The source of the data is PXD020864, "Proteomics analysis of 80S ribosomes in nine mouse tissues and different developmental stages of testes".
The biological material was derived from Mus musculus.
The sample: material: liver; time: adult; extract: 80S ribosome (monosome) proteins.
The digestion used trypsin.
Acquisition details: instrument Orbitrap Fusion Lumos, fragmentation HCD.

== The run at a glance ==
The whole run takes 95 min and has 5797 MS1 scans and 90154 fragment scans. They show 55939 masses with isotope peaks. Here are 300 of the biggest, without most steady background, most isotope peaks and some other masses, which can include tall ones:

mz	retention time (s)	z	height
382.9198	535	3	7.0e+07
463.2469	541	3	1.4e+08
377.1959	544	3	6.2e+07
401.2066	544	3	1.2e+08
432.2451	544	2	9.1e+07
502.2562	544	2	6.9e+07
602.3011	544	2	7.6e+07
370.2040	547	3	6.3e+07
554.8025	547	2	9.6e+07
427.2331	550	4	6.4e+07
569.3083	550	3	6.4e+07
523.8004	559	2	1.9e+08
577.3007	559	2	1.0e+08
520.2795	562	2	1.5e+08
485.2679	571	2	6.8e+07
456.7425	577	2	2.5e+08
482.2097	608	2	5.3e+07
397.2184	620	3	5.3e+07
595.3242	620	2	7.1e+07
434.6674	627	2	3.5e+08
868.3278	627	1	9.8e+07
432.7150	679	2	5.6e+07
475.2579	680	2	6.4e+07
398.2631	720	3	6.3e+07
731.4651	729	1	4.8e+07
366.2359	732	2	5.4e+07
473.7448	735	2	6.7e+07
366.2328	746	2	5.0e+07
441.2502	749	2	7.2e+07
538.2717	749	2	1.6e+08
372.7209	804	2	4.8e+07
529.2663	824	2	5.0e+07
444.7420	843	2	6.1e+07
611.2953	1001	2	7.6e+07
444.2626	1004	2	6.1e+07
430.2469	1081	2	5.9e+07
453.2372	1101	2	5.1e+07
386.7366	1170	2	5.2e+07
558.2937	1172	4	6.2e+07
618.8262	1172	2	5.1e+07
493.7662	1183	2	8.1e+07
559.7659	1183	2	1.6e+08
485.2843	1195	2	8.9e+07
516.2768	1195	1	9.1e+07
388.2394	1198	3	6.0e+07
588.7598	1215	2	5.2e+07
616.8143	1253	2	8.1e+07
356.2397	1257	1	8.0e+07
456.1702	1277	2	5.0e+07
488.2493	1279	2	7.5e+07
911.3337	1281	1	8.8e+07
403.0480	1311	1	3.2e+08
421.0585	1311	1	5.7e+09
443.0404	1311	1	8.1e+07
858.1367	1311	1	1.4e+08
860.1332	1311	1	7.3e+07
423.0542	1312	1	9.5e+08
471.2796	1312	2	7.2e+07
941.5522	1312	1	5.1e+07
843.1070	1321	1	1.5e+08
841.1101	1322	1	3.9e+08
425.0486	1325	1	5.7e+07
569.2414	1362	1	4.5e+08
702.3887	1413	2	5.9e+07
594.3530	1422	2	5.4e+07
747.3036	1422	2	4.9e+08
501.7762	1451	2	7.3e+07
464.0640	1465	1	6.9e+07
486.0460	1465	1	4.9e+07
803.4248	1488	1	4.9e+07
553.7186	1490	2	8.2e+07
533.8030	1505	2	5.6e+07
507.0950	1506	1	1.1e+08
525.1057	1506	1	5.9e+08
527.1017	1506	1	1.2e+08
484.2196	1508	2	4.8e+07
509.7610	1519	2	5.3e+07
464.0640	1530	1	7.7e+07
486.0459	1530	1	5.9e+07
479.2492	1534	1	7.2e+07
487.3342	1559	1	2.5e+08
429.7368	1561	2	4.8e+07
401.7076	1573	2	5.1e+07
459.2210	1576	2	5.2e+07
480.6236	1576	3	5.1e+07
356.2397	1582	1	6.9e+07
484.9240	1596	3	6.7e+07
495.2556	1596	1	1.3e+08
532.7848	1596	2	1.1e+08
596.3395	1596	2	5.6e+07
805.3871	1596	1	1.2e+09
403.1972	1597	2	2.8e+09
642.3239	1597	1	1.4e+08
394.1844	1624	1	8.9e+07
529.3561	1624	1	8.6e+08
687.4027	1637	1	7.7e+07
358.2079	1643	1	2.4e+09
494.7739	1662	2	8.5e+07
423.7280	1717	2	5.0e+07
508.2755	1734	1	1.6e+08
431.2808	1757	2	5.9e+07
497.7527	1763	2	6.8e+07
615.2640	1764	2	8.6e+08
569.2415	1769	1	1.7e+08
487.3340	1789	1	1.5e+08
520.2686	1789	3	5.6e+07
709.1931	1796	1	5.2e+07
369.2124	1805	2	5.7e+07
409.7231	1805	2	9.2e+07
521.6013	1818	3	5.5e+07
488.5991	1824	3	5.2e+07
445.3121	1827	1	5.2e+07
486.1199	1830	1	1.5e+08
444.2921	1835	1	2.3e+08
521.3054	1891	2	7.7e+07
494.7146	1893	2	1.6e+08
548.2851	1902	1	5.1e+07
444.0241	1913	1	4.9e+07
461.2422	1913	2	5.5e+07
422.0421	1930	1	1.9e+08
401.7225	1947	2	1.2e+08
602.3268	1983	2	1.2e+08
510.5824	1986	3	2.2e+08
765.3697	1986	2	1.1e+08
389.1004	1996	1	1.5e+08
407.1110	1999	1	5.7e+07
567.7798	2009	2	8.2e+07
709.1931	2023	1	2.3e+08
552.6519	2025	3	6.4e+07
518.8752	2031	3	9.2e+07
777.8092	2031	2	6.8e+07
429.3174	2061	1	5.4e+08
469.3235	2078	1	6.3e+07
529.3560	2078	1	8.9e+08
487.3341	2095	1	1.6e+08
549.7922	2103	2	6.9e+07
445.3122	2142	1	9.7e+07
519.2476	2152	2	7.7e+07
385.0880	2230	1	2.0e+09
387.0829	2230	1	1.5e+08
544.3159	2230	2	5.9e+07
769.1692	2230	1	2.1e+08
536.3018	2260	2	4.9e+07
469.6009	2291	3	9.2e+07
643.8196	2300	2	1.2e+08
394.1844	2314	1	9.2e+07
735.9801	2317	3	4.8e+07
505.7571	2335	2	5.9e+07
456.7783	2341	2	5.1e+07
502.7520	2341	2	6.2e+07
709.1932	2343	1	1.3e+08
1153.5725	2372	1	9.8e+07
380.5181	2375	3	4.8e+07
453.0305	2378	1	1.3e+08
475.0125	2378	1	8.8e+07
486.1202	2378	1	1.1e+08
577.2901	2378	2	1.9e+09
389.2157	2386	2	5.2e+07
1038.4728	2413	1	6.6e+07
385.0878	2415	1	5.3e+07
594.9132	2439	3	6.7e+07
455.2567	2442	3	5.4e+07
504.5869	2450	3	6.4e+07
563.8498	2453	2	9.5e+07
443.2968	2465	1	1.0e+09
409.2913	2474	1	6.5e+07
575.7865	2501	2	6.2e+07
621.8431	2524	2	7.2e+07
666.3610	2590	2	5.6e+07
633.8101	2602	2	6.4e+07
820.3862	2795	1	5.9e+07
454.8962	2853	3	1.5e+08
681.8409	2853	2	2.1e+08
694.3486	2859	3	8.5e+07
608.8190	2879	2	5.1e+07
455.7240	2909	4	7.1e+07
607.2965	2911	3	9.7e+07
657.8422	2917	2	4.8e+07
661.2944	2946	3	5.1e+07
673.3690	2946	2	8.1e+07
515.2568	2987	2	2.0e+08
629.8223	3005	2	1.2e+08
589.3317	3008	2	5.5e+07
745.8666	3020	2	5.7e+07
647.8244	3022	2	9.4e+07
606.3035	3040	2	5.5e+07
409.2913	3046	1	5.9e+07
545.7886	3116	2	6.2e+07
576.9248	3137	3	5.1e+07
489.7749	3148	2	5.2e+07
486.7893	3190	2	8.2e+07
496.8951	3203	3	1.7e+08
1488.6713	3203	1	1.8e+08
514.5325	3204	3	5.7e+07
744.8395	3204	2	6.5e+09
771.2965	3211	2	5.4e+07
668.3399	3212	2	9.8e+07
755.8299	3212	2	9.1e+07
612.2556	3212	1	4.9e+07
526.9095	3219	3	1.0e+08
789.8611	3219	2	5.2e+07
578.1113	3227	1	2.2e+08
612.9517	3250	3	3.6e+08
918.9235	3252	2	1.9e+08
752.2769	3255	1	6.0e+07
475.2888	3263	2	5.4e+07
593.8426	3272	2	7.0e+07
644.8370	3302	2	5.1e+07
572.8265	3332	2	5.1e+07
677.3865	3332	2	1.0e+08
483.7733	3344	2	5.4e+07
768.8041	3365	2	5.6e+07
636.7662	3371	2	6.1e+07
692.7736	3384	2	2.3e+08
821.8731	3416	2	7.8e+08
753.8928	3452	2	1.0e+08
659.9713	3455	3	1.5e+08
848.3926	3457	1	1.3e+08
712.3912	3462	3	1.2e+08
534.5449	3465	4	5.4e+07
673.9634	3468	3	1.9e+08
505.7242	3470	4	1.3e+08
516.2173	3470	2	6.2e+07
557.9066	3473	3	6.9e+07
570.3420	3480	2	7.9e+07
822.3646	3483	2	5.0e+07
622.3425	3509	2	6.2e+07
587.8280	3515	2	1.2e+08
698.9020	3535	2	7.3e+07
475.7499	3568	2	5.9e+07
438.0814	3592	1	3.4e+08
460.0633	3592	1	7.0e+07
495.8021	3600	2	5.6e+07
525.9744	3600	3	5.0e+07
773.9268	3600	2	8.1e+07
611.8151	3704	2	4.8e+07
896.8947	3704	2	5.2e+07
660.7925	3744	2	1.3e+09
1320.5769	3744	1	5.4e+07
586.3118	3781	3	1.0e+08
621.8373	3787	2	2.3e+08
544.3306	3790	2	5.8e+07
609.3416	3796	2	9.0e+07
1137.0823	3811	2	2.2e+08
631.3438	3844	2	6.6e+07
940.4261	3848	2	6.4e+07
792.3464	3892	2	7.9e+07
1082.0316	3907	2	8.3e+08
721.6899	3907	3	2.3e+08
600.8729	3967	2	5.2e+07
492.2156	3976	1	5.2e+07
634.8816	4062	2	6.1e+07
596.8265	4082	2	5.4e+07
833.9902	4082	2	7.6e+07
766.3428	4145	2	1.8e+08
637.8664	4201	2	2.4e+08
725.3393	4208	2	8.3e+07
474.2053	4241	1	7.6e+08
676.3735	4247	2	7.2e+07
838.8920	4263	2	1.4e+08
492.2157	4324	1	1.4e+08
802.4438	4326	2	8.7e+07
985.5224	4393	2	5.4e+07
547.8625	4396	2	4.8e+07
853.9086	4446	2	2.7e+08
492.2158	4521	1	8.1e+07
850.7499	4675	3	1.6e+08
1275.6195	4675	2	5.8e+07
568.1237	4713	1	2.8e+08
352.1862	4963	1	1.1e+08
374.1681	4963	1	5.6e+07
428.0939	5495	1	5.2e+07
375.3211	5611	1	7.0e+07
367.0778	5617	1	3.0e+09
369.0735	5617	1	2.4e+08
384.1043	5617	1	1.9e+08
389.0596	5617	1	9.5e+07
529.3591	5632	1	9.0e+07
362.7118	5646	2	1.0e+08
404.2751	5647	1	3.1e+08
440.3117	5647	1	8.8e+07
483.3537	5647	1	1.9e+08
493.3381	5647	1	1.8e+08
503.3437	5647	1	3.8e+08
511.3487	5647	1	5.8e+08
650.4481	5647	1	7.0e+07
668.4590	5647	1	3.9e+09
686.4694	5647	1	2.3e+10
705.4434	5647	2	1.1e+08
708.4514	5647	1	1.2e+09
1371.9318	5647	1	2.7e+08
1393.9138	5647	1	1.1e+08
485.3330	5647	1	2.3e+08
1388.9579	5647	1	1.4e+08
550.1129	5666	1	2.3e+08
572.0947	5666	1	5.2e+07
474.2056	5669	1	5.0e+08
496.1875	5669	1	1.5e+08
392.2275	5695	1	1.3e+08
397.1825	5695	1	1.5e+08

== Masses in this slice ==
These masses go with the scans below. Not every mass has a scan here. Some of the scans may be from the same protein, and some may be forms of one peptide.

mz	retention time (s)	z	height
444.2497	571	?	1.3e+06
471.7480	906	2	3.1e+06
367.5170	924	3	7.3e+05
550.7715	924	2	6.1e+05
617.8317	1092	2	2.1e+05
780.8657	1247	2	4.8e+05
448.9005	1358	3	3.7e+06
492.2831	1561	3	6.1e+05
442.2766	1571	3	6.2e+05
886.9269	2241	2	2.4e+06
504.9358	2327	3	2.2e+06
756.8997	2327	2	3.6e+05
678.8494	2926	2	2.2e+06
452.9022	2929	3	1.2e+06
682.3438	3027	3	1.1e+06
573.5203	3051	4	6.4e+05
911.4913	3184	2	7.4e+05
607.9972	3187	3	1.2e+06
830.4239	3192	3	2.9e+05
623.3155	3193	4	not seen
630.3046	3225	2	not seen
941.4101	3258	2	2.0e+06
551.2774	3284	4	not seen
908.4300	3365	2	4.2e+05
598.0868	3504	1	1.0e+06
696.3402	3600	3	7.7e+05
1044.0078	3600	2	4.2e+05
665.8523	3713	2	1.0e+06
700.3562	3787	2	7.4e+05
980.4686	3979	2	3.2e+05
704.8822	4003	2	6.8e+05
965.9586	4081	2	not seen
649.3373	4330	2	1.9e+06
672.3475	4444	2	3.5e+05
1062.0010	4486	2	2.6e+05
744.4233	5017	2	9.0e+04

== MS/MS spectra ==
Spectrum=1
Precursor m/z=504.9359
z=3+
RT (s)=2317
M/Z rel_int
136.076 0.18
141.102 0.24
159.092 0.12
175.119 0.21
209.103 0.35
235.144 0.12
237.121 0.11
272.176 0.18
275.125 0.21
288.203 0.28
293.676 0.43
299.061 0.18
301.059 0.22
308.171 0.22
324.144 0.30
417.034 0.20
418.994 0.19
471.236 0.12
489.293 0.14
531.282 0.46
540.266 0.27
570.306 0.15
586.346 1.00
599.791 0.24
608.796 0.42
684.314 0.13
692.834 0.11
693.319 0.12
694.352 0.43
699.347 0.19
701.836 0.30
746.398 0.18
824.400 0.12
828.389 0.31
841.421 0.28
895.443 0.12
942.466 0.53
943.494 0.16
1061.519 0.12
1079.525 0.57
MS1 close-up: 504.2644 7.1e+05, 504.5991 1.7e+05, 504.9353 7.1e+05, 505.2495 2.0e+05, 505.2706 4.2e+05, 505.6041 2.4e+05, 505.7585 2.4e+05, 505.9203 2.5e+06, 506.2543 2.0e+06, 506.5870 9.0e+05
Peak identities: 175.119 y_1; 489.293 y_3; 586.346 y_4; 293.676 y_4^2; 943.494 y_7; 209.103 b_2; 308.171 b_3; 471.236 b_4; 570.306 b_5; 699.347 b_6; 828.389 b_7; 136.076 imm. Y; 159.092 imm. W
Candidates: {"AHVYVEEVPWKR": "99%"}

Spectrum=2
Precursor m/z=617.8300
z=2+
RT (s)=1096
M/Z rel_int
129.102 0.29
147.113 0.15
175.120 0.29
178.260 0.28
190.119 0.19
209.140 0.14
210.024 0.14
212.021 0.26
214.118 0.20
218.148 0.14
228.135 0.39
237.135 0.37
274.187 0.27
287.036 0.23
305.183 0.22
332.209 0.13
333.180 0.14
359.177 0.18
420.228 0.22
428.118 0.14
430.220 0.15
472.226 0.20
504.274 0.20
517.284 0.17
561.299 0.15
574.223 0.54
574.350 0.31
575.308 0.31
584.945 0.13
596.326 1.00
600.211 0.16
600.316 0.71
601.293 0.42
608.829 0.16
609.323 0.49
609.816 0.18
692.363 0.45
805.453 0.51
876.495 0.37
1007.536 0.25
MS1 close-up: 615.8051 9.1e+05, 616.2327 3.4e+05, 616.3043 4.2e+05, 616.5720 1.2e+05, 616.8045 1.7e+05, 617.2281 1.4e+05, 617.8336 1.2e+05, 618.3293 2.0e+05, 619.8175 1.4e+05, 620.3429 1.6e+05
Peak identities: 175.120 y_1; 692.363 y_6; 805.453 y_7; 876.495 y_8; 1007.536 y_9; 504.274 y_9^2; 561.299 y_10^2; 228.135 b_2; 359.177 b_3; 430.220 b_4; 608.829 precursor-18^2; 609.323 precursor-17^2
Candidates: {"LNMALSSSQKR": "99%"}

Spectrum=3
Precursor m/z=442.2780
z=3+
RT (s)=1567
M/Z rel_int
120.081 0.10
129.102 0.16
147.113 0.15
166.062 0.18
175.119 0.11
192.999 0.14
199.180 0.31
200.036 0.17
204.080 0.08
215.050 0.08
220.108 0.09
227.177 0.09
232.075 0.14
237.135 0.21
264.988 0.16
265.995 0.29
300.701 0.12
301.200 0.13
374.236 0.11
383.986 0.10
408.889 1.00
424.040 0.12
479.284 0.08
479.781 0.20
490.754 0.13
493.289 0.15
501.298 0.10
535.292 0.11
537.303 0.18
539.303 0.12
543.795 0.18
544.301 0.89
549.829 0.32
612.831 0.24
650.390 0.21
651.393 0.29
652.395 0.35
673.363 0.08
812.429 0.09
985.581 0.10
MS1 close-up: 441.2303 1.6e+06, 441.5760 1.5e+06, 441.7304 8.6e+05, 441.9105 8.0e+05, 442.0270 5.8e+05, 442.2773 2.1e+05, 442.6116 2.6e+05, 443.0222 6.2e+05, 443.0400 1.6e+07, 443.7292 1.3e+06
Peak identities: 147.113 y_1; 501.298 y_4; 985.581 y_9; 493.289 y_9^2; 549.829 y_10^2; 227.177 b_2; 129.102 y_1-18; 199.180 a_2
Candidates: {"LILGGLEKPEKK": "90%"}

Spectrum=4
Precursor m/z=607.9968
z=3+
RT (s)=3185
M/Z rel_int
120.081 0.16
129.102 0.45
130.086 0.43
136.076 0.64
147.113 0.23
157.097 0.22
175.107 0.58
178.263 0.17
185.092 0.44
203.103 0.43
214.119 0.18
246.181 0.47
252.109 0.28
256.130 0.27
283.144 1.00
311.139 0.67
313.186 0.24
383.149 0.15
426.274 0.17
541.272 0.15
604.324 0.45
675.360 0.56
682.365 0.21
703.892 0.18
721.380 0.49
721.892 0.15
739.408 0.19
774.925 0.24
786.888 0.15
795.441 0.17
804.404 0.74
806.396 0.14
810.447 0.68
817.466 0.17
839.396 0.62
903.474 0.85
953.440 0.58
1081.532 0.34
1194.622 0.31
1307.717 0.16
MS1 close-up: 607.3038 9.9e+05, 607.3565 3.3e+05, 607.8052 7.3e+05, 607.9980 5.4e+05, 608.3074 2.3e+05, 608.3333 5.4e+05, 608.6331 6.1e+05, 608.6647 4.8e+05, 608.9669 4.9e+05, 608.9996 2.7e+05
Peak identities: 147.113 y_1; 246.181 y_2; 839.396 y_7; 953.440 y_8; 1081.532 y_9; 541.272 y_9^2; 1194.622 y_10; 1307.717 y_11; 703.892 y_12^2; 739.408 y_13^2; 774.925 y_14^2; 810.447 y_15^2; 203.103 b_2; 129.102 y_1-18; 130.086 y_1-17; 185.092 b_2-18; 256.130 b_3-18; 426.274 b_9-18^2; 175.107 a_2; 214.119 int(AAA); 313.186 int(AAAV); 136.076 imm. Y
Candidates: {"TTAAAVILKNPSYMDVK": "99%"}
Probable second peptide in the scan: YFVEAGAMAVR [z=2] - 311.139 b_2; 604.324 y_6; 675.360 y_7; 804.404 y_8; 903.474 y_9

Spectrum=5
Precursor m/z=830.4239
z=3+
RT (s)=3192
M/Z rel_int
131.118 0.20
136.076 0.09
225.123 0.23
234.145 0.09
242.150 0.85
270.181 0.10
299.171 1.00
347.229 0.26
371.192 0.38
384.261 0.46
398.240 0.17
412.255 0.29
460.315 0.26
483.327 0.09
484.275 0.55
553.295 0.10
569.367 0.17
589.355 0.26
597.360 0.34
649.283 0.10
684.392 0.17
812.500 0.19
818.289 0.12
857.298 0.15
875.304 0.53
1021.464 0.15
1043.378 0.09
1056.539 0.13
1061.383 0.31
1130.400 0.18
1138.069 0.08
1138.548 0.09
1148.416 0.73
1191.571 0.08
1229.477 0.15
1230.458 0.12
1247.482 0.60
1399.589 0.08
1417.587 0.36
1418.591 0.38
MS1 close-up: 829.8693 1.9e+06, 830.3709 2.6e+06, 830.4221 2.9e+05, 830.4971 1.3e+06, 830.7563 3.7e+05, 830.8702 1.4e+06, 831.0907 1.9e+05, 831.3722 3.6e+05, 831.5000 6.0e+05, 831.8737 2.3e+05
Peak identities: 553.295 y_5; 1056.539 y_20^2; 1138.069 y_21^2; 225.123 y_4-17^2; 136.076 imm. Y
Candidates: {"LTYSTEVFLDGGKGKPQDSVGYK": "60%"}

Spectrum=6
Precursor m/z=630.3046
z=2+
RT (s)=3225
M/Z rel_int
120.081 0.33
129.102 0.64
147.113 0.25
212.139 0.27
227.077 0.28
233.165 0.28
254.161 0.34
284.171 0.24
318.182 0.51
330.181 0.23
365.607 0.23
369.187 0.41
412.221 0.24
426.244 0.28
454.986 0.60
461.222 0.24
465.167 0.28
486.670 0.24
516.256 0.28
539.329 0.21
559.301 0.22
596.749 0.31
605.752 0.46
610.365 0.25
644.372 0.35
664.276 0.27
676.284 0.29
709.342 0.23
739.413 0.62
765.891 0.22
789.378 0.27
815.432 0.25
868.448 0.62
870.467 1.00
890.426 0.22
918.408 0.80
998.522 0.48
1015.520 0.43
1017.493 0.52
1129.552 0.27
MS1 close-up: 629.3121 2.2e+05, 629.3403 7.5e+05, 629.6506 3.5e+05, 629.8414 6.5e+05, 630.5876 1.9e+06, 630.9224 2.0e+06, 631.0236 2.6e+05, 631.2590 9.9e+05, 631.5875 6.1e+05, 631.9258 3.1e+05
Peak identities: 147.113 y_1; 284.171 y_2; 426.244 y_4; 539.329 y_5; 610.365 y_6; 739.413 y_7; 868.448 y_8; 1015.520 y_9; 1129.552 y_10; 129.102 y_1-18; 227.077 b_2-18; 120.081 imm. F
Candidates: {"(carb)-SNFEEALAAHK": "85%"}

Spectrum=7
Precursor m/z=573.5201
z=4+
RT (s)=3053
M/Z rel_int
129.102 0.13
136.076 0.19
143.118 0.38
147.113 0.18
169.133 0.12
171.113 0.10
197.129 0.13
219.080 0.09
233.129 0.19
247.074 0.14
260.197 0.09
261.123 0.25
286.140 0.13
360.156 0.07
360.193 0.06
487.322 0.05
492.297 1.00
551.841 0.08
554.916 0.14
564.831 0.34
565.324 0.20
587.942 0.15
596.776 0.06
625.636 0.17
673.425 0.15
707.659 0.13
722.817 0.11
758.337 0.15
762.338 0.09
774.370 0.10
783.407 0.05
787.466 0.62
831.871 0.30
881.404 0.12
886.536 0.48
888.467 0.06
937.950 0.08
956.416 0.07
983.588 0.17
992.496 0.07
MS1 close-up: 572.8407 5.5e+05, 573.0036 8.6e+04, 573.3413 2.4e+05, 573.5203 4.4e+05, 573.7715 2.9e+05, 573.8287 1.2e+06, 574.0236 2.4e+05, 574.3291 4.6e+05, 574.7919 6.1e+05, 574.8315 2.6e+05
Peak identities: 762.338 y_7; 956.416 y_9; 596.776 y_11^2; 722.817 y_13^2; 758.337 y_14^2; 831.871 y_15^2; 554.916 y_15^3; 881.404 y_16^2; 587.942 y_16^3; 937.950 y_17^2; 625.636 y_17^3; 707.659 y_19^3; 171.113 b_2; 286.140 b_3; 143.118 a_2; 360.156 int(LDM)
Candidates: {"GLDMLVFAHDHVGHGQSEGER": "99%"}
Probable second peptide in the scan: YPVNSVNILK [z=2] - 147.113 y_1; 260.197 y_2; 261.123 b_2; 360.193 b_3; 487.322 y_4; 673.425 y_6; 787.466 y_7; 886.536 y_8; 983.588 y_9

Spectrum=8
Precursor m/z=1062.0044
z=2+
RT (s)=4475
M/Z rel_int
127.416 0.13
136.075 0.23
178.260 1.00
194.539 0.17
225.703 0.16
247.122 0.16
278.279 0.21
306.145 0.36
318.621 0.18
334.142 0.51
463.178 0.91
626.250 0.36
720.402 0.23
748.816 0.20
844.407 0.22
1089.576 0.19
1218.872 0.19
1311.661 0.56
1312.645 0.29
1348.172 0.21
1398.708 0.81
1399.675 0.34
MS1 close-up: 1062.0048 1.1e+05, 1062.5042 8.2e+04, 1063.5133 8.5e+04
Peak identities: 844.407 y_7; 1311.661 y_11; 1398.708 y_12; 334.142 b_3; 463.178 b_4; 626.250 b_5; 306.145 a_3; 136.075 imm. Y
Candidates: {"(ac)-AGYEYVSPEQLSGFDKYK": "90%"}

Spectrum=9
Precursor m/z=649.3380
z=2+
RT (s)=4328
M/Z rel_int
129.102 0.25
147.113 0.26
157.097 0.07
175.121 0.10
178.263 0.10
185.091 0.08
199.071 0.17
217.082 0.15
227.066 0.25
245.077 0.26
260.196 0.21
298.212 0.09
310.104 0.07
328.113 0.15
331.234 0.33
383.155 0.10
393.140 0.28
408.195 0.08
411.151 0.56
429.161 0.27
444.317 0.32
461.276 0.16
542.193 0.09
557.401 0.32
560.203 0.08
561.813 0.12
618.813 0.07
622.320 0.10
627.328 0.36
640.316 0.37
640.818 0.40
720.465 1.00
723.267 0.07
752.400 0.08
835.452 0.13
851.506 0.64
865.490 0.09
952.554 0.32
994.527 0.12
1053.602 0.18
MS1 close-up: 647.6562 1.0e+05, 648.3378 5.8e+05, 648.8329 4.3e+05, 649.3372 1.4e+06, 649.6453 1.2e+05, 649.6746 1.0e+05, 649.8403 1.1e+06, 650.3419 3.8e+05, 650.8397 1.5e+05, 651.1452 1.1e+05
Peak identities: 147.113 y_1; 260.196 y_2; 331.234 y_3; 444.317 y_4; 557.401 y_5; 720.465 y_6; 851.506 y_7; 952.554 y_8; 1053.602 y_9; 245.077 b_2; 129.102 y_1-18; 227.066 b_2-18; 328.113 b_3-18; 429.161 b_4-18; 560.203 b_5-18; 723.267 b_6-18; 217.082 a_2; 298.212 int(LLA); 408.195 int(MYL); 461.276 int(YLLA)
Candidates: {"EDTTMYLLALK": "99%"}

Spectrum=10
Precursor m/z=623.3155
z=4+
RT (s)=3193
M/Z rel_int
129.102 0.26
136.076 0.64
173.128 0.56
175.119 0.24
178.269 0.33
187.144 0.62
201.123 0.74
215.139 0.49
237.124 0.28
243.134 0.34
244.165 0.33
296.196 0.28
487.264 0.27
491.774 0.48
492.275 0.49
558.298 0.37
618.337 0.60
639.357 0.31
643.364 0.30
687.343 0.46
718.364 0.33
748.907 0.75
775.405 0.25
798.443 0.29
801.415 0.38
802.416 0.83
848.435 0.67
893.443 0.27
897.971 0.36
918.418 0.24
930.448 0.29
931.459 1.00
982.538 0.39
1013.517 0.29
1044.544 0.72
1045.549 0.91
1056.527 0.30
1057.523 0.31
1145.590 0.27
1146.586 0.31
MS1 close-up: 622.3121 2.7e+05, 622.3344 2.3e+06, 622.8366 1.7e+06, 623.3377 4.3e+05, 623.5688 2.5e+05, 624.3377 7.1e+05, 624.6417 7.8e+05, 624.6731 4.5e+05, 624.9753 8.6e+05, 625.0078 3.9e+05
Peak identities: 893.443 y_8; 718.364 y_14^2; 848.435 y_16^2; 897.971 y_17^2; 1056.527 y_20^2; 215.139 b_2; 129.102 y_1-18; 187.144 a_2; 136.076 imm. Y
Candidates: {"LTYSTEVFLDGGKGKPQDSVGYK via the M+1 peak": "90%"}

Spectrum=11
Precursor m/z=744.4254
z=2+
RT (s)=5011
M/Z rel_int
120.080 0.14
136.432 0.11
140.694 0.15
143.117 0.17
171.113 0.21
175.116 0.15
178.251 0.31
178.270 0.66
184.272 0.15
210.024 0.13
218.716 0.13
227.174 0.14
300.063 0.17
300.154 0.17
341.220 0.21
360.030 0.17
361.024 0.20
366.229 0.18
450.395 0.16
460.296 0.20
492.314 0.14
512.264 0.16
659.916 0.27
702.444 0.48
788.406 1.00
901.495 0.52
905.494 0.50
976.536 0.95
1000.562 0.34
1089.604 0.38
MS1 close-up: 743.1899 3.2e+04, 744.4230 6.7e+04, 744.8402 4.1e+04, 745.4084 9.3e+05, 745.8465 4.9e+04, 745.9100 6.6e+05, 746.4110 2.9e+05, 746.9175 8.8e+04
Peak identities: 175.116 y_1; 788.406 y_7; 901.495 y_8; 1000.562 y_9; 227.174 b_2; 341.220 b_3; 120.080 imm. F
Candidates: {"LLNFVLPNMTLGR": "90%"}

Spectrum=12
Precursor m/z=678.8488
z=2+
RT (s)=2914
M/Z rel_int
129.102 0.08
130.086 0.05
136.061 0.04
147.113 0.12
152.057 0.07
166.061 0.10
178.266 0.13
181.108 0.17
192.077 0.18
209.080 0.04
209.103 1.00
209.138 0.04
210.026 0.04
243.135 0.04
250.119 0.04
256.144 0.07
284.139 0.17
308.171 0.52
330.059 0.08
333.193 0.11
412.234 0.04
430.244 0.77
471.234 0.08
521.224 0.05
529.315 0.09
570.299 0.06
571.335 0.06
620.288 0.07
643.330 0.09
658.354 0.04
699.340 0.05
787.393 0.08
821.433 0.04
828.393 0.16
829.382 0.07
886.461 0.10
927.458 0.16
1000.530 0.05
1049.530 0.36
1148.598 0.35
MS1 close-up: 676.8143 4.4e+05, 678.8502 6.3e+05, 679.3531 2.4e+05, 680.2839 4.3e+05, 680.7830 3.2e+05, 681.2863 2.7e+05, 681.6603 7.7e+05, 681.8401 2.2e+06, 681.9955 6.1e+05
Compared with scan 1, the neutral mass is about 156.10 Da lighter. Recurring here: scan 1's b_2, b_3, b_4, b_5, b_6 and b_7. Moved by the same mass: that scan's y_3 to 333.193 (y_2 here), y_4 to 430.244 (y_3 here), y_7 to 787.393 (y_6 here).
Peak identities: 147.113 y_1; 333.193 y_2; 430.244 y_3; 529.315 y_4; 658.354 y_5; 787.393 y_6; 886.461 y_7; 1049.530 y_8; 1148.598 y_9; 643.330 y_10^2; 209.103 b_2; 308.171 b_3; 471.234 b_4; 570.299 b_5; 699.340 b_6; 828.393 b_7; 927.458 b_8; 129.102 y_1-18; 130.086 y_1-17; 412.234 y_3-18; 181.108 a_2; 256.144 int(PW-28); 284.139 int(PW); 521.224 int(YVEE)
Candidates: {"AHVYVEEVPWK": "99%"}

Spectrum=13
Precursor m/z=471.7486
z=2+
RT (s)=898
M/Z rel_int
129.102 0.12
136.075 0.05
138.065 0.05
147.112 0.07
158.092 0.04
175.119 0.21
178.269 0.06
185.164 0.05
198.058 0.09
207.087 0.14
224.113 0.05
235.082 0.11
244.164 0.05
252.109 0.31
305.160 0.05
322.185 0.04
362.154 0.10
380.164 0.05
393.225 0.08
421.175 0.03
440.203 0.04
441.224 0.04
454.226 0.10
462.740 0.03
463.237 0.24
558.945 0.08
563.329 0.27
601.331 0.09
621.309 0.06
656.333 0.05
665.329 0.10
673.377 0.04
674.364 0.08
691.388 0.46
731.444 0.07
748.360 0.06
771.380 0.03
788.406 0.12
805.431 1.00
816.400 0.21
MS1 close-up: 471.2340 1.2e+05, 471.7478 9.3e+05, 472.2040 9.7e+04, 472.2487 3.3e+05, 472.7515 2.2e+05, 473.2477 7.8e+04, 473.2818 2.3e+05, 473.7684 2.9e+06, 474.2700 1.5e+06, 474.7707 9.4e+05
Peak identities: 175.119 y_1; 322.185 y_2; 393.225 y_3; 563.329 y_5; 691.388 y_6; 805.431 y_7; 252.109 b_2; 380.164 b_3; 621.309 b_6; 158.092 y_1-17; 305.160 y_2-17; 674.364 y_6-17; 788.406 y_7-17; 235.082 b_2-17; 362.154 b_3-18; 224.113 a_2; 462.740 precursor-18^2; 463.237 precursor-17^2
Candidates: {"HNQGLAFR": "99%"}

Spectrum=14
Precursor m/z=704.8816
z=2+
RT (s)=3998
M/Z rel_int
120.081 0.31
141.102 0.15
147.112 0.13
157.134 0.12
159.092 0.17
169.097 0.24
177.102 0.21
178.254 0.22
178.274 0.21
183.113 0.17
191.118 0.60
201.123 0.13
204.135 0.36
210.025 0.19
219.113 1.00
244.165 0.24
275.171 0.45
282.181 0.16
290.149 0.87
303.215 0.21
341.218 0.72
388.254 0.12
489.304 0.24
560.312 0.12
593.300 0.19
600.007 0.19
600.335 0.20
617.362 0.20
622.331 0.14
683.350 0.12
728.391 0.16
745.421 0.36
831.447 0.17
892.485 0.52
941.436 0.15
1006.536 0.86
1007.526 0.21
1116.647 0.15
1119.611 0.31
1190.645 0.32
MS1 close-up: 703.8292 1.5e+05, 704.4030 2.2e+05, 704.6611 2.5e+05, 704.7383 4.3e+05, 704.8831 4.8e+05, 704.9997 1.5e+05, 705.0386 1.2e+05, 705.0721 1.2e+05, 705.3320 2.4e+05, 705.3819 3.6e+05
Peak identities: 147.112 y_1; 204.135 y_2; 275.171 y_3; 388.254 y_4; 489.304 y_5; 617.362 y_6; 745.421 y_7; 892.485 y_8; 1006.536 y_9; 1119.611 y_10; 560.312 y_10^2; 1190.645 y_11; 219.113 b_2; 290.149 b_3; 600.335 y_6-17; 728.391 y_7-17; 191.118 a_2; 120.081 imm. F
Candidates: {"AFALNFQQTIAGK": "99%"}

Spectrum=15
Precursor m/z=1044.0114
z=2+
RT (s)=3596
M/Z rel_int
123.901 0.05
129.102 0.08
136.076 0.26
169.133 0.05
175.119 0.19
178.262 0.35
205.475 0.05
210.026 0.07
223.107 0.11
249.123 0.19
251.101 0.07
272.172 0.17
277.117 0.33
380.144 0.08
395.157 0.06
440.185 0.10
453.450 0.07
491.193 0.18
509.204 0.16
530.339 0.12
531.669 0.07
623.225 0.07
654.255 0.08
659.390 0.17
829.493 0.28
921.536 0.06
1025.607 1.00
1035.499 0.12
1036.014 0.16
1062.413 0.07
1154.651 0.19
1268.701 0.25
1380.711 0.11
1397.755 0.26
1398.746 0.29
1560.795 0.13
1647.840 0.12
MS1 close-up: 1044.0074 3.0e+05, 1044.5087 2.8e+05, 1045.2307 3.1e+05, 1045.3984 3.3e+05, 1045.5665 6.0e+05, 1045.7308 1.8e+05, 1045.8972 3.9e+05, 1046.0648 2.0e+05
Peak identities: 175.119 y_1; 530.339 y_4; 659.390 y_5; 829.493 y_7; 1025.607 y_9; 1154.651 y_10; 1268.701 y_11; 1397.755 y_12; 1560.795 y_13; 1647.840 y_14; 277.117 b_2; 440.185 b_3; 1062.413 b_8; 1380.711 y_12-17; 509.204 b_4-18; 249.123 a_2; 1035.499 precursor-17^2; 223.107 int(YS-28); 251.101 int(YS); 380.144 int(SYE); 136.076 imm. Y
Candidates: {"EFYSYENEPVGIENLKR": "90%"}

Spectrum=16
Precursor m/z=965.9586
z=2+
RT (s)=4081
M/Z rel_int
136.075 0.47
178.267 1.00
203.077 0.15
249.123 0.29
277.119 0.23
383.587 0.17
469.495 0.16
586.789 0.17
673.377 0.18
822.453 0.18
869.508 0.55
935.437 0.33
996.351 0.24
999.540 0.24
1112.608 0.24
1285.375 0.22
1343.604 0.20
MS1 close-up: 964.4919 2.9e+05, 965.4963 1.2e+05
Against scan 15, the neutral mass is about 156.11 Da lighter. The peaks in common include scan 15's b_2. Shifted by that mass: scan 15's y_7 to 673.377 (y_6 here), y_9 to 869.508 (y_8 here), y_11 to 1112.608 (y_10 here).
Peak identities: 673.377 y_6; 869.508 y_8; 1112.608 y_10; 277.119 b_2; 249.123 a_2; 136.075 imm. Y
Candidates: {"EFYSYENEPVGIENLK": "90%"}

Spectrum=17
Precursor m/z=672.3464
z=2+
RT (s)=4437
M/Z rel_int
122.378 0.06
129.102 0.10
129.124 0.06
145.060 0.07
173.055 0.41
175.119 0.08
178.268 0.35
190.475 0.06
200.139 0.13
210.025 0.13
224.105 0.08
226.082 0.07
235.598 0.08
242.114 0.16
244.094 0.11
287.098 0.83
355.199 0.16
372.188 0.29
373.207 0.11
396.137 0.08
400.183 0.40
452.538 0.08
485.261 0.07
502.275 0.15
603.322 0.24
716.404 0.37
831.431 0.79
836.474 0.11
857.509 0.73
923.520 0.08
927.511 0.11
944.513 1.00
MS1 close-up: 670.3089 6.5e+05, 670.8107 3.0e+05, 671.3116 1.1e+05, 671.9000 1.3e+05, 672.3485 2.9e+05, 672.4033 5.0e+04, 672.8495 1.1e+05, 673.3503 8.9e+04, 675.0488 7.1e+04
Peak identities: 175.119 y_1; 502.275 y_4; 603.322 y_5; 716.404 y_6; 831.431 y_7; 944.513 y_8; 173.055 b_1; 287.098 b_2; 400.183 b_3; 145.060 a_1; 372.188 a_3
Candidates: {"(carb)-ENIIDLTNVNR": "90%"}

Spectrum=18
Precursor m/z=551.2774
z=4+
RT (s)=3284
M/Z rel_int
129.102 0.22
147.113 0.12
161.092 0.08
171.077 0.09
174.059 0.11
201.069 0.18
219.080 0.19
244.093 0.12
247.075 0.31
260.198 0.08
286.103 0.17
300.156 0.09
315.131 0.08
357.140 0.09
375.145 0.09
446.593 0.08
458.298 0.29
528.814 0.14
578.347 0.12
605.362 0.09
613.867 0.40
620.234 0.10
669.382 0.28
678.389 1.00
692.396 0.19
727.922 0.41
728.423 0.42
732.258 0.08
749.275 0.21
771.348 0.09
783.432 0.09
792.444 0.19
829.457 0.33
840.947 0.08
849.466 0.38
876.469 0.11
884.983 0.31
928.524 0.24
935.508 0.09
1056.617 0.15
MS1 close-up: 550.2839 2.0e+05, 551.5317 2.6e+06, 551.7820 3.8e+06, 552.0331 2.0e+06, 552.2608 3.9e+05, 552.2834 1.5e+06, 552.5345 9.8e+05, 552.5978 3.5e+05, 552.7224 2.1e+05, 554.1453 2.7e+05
Peak identities: -
Candidates: no peptide assigned

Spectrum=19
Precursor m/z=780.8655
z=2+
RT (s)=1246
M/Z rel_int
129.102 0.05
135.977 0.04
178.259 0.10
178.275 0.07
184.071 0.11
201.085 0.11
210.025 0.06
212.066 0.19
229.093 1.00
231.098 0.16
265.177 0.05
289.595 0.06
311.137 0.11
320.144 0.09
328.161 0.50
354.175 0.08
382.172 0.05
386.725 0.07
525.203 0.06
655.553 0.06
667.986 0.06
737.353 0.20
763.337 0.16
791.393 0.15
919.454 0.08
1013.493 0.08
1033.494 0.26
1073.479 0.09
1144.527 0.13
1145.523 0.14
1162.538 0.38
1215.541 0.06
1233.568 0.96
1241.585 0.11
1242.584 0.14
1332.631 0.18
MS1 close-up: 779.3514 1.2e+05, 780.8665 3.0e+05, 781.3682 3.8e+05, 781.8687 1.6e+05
Peak identities: 320.144 y_3; 791.393 y_7; 919.454 y_8; 1033.494 y_9; 1162.538 y_10; 1233.568 y_11; 1332.631 y_12; 229.093 b_2; 328.161 b_3; 1013.493 b_9; 1241.585 b_11; 201.085 y_2-18; 1144.527 y_10-18; 1145.523 y_10-17; 1215.541 y_11-18; 212.066 b_2-17; 311.137 b_3-17; 382.172 b_4-17; 231.098 int(ET); 1242.584 b_11 13C
Candidates: {"NNVAENQSRVETEA": "99%"}

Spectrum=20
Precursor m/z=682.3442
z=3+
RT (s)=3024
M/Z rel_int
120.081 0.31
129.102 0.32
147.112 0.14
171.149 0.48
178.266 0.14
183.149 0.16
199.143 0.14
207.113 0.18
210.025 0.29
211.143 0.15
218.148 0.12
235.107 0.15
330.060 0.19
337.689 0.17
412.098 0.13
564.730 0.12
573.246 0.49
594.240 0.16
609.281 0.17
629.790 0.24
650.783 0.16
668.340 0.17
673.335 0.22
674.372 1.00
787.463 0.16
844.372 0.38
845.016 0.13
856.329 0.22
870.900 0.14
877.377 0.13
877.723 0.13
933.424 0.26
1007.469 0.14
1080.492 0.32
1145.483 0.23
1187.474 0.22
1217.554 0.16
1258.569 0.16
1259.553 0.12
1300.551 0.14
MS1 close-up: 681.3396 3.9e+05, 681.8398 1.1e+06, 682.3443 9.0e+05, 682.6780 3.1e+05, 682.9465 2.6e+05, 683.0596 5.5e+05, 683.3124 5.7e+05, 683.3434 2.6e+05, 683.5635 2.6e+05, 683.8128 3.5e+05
Peak identities: 147.112 y_1; 674.372 y_6; 337.689 y_6^2; 787.463 y_7; 1145.483 b_10; 573.246 b_10^2; 1258.569 b_11; 629.790 b_11^2; 129.102 y_1-18; 564.730 b_10-17^2
Candidates: {"KDYLHGDNSDIIPTDTIK": "60%"}

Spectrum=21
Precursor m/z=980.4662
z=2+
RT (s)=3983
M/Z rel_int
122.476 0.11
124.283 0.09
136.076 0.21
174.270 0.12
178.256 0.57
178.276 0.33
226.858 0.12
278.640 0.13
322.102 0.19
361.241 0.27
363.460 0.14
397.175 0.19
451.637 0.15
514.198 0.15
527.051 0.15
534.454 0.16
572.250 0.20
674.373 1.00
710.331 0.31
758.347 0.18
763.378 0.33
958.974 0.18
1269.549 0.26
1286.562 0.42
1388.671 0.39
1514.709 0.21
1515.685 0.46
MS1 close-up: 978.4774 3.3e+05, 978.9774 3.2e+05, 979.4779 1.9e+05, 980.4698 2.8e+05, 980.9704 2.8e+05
Peak identities: 361.241 y_3; 674.373 y_6; 1388.671 y_13; 763.378 y_14^2; 322.102 b_2; 572.250 b_4; 1286.562 b_11; 1269.549 b_11-17; 136.076 imm. Y
Candidates: {"(carb)-DYLHGDNSDIIPTDTIK": "30%"}

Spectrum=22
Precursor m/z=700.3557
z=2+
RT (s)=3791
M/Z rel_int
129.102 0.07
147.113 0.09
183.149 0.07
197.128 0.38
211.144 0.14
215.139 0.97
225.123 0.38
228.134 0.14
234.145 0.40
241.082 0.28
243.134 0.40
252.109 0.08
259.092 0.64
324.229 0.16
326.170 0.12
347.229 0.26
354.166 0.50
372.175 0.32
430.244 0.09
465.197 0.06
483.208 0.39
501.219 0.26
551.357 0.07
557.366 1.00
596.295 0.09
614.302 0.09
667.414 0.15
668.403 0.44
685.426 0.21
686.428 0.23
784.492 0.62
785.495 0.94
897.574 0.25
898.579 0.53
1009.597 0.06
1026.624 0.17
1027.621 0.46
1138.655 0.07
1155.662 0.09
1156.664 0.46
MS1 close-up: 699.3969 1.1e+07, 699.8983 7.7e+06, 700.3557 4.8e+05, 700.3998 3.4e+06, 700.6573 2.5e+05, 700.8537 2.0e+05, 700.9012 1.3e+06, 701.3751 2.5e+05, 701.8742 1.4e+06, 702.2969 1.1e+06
Peak identities: -
Candidates: none found

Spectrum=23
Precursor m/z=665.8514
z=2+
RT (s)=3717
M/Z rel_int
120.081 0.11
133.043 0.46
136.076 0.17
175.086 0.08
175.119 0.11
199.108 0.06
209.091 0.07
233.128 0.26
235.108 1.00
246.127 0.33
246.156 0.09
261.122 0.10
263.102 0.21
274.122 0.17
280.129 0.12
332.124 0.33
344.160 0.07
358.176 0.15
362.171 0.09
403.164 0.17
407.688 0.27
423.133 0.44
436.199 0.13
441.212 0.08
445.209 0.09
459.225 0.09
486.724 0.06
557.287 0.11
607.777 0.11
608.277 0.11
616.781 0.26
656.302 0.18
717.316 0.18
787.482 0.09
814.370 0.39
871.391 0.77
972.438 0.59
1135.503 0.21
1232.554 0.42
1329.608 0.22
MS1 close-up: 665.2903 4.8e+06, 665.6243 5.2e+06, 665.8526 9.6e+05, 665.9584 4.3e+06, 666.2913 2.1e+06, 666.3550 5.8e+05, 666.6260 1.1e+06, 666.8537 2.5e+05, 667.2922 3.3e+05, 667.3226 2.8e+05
Peak identities: 787.482 y_6
Candidates: {"EADDIVNWLKK": "60%"}

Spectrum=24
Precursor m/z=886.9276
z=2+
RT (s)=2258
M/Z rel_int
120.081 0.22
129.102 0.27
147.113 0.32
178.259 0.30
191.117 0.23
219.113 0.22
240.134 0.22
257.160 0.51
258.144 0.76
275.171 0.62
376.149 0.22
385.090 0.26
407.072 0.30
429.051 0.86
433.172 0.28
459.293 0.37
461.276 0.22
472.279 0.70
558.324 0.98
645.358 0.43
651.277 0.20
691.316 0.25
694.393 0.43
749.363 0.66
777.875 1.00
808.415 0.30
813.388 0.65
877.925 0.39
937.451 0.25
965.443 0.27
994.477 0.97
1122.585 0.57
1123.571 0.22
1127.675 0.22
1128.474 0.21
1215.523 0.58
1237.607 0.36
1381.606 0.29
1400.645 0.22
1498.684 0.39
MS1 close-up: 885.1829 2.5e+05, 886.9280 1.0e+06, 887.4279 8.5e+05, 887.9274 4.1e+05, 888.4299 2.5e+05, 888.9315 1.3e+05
Peak identities: 147.113 y_1; 275.171 y_2; 461.276 y_4; 558.324 y_5; 645.358 y_6; 808.415 y_7; 937.451 y_8; 994.477 y_9; 1122.585 y_10; 1237.607 y_11; 749.363 y_13^2; 777.875 y_14^2; 813.388 y_15^2; 219.113 b_2; 651.277 b_6; 965.443 b_9; 1215.523 b_11; 1498.684 b_14; 129.102 y_1-18; 257.160 y_2-18; 258.144 y_2-17; 1381.606 b_13-18; 691.316 b_13-18^2; 191.117 a_2; 877.925 precursor-18^2; 376.149 int(PYD); 433.172 int(GPYD); 120.081 imm. F
Candidates: {"FAGPYDKGEYSPSVQK": "99%"}

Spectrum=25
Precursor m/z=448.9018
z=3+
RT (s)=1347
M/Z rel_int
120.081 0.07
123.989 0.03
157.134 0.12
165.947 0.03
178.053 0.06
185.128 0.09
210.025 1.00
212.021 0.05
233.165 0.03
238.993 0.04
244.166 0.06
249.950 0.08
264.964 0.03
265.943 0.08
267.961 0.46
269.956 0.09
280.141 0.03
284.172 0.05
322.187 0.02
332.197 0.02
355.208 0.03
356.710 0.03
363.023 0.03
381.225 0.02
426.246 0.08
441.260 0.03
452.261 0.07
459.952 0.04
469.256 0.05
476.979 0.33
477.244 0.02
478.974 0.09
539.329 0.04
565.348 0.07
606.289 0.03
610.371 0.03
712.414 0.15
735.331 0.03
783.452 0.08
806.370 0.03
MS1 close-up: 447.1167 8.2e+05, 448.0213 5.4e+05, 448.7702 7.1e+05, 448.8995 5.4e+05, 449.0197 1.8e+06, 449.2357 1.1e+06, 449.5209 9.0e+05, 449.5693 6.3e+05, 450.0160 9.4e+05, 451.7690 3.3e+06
Compared with scan 6, this peptide measures about 85.09 Da heavier. The peaks in common include scan 6's y_2, y_4, y_5 and y_6.
Peak identities: 284.172 y_2; 355.208 y_3; 426.246 y_4; 539.329 y_5; 610.371 y_6; 477.244 b_4; 606.289 b_5; 735.331 b_6; 806.370 b_7; 120.081 imm. F
Candidates: {"KSNFEEALAAHK": "90%"}
Probable second peptide in the scan: LAFIAHPK [z=2] - 185.128 b_2; 244.166 y_2; 332.197 b_3; 381.225 y_3; 452.261 y_4; 565.348 y_5; 712.414 y_6; 783.452 y_7

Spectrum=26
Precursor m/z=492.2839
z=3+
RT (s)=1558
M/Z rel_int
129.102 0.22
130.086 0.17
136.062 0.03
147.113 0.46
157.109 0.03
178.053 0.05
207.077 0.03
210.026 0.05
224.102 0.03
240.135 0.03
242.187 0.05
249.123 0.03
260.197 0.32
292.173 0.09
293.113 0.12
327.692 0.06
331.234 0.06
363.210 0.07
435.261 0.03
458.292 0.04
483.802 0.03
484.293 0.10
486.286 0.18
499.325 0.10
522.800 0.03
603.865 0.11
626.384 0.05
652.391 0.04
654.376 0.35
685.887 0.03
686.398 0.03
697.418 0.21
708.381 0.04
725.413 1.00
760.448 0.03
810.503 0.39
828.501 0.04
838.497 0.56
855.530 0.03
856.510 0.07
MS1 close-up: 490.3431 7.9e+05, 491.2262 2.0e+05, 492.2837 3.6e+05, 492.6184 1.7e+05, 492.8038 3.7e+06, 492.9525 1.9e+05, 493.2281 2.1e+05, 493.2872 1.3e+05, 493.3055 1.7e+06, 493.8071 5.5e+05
Peak identities: 147.113 y_1; 260.197 y_2; 603.865 y_11^2; 652.391 y_12^2; 435.261 y_12^3; 129.102 y_1-18; 130.086 y_1-17; 242.187 y_2-18; 486.286 precursor-18^3
Candidates: {"NGPPVIHSGIKDLK": "90%"}

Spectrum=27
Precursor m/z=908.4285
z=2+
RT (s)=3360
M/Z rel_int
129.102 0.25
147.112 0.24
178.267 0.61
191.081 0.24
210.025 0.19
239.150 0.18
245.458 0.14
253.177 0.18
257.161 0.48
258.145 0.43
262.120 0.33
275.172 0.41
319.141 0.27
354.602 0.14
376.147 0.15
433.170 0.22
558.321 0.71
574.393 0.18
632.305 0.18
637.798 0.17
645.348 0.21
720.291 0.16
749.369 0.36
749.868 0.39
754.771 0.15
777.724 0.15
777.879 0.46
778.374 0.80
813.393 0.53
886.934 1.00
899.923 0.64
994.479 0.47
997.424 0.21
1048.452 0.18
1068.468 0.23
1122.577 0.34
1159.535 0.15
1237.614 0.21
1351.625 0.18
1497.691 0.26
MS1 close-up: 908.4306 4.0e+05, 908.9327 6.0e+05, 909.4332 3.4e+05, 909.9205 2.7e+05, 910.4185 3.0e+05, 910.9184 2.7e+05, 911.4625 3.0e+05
Relative to scan 24, the neutral mass is about 43.00 Da heavier. Shared peaks include scan 24's y_5, y_6, y_9, y_10, y_11, y_13^2, y_14^2 and y_15^2. Shifted by that mass: scan 24's b_2 to 262.120.
Peak identities: 147.112 y_1; 275.172 y_2; 558.321 y_5; 645.348 y_6; 994.479 y_9; 1122.577 y_10; 1237.614 y_11; 749.369 y_13^2; 777.879 y_14^2; 813.393 y_15^2; 191.081 b_1; 262.120 b_2; 319.141 b_3; 129.102 y_1-18; 257.161 y_2-18; 258.145 y_2-17; 899.923 precursor-17^2; 376.147 int(PYD); 433.170 int(GPYD); 749.868 y_13^2 13C
Candidates: {"(carb)-FAGPYDKGEYSPSVQK": "85%"}

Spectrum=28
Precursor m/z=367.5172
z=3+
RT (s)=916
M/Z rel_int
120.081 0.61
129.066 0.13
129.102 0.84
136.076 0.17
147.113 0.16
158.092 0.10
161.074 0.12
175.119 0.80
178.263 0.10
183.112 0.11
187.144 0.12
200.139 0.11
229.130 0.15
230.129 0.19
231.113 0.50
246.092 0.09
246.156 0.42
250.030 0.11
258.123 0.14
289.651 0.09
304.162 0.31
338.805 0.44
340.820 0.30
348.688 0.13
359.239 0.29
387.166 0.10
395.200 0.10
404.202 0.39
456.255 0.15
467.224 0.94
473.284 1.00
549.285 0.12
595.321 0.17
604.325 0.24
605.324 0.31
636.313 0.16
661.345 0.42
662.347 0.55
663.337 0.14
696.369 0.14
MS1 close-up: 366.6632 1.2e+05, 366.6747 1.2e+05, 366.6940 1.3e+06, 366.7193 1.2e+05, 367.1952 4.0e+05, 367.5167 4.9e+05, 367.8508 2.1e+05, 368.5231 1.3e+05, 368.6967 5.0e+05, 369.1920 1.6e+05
Peak identities: 175.119 y_1; 304.162 y_2; 467.224 y_3; 595.321 y_4; 696.369 y_5; 348.688 y_5^2; 158.092 y_1-17; 289.651 y_4-17^2; 404.202 y_6-18^2; 258.123 b_2-18; 387.166 b_3-18; 120.081 imm. F; 136.076 imm. Y
Candidates: {"QFETKYER": "99%"}

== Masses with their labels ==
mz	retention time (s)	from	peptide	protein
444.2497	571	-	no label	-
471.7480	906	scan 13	HNQGLAFR	Acsm1
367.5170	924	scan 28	QFETKYER	Mttp
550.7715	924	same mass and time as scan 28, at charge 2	QFETKYER	Mttp
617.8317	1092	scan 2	LNMALSSSQKR	Golgb1
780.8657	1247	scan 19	NNVAENQSRVETEA	Fkbp4
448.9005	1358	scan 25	KSNFEEALAAHK	P4hb
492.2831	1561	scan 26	NGPPVIHSGIKDLK	Uox
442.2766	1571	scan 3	LILGGLEKPEKK	Mttp
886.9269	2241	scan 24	FAGPYDKGEYSPSVQK	Uox
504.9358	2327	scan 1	AHVYVEEVPWKR	Uox
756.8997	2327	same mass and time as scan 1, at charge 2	AHVYVEEVPWKR	Uox
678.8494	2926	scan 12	AHVYVEEVPWK	Uox
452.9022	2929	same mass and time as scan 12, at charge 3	AHVYVEEVPWK	Uox
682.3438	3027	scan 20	KDYLHGDNSDIIPTDTIK (uncertain)	Uox, if the peptide is right
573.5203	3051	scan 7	GLDMLVFAHDHVGHGQSEGER	Mgll
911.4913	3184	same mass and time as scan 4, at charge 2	TTAAAVILKNPSYMDVK	Mttp
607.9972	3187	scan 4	TTAAAVILKNPSYMDVK	Mttp
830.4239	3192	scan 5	LTYSTEVFLDGGKGKPQDSVGYK (uncertain)	Mttp, if the peptide is right
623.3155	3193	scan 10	LTYSTEVFLDGGKGKPQDSVGYK via the M+1 peak	Mttp
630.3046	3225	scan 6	(carb)-SNFEEALAAHK	P4hb
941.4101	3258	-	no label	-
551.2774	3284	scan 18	no label	-
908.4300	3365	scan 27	(carb)-FAGPYDKGEYSPSVQK	Uox
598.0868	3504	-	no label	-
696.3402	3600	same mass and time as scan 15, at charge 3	EFYSYENEPVGIENLKR	Mttp
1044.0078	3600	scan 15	EFYSYENEPVGIENLKR	Mttp
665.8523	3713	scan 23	EADDIVNWLKK (uncertain)	P4hb, if the peptide is right
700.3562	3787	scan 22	no label	-
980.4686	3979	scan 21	(carb)-DYLHGDNSDIIPTDTIK (only a guess)	Uox, if the peptide is right
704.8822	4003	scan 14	AFALNFQQTIAGK	Mttp
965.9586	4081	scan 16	EFYSYENEPVGIENLK	Mttp
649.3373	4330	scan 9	EDTTMYLLALK	Mttp
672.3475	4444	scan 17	(carb)-ENIIDLTNVNR	Mup3
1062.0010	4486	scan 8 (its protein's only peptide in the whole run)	(ac)-AGYEYVSPEQLSGFDKYK	Selenoi (rests on one peptide)
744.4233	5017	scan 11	LLNFVLPNMTLGR	Mgll

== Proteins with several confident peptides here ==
- Scans 1, 12, 24, 26 and 27: 4 peptides of Uricase (Uox, P25688). These scans cover residues 108-119, 148-161 and 221-236 of its 303 residues. Scans 20 and 21 may belong here too.
- Scans 3, 4, 9, 10, 14, 15, 16 and 28: 8 peptides of Microsomal triglyceride transfer protein large subunit (Mttp, O08601). These scans cover residues 36-58, 134-150, 237-249, 456-478, 541-557 and 838-845 of its 894 residues. Scan 5 may belong here too.
- Scans 6 and 25: 2 peptides of Protein disulfide-isomerase (P4hb, P09103). These scans cover residues 33-44 of its 509 residues. Scan 23 may belong here too.
- Scans 7 and 11: 2 peptides of Monoglyceride lipase (Mgll, O35678). These scans cover residues 67-87 and 166-178 of its 303 residues.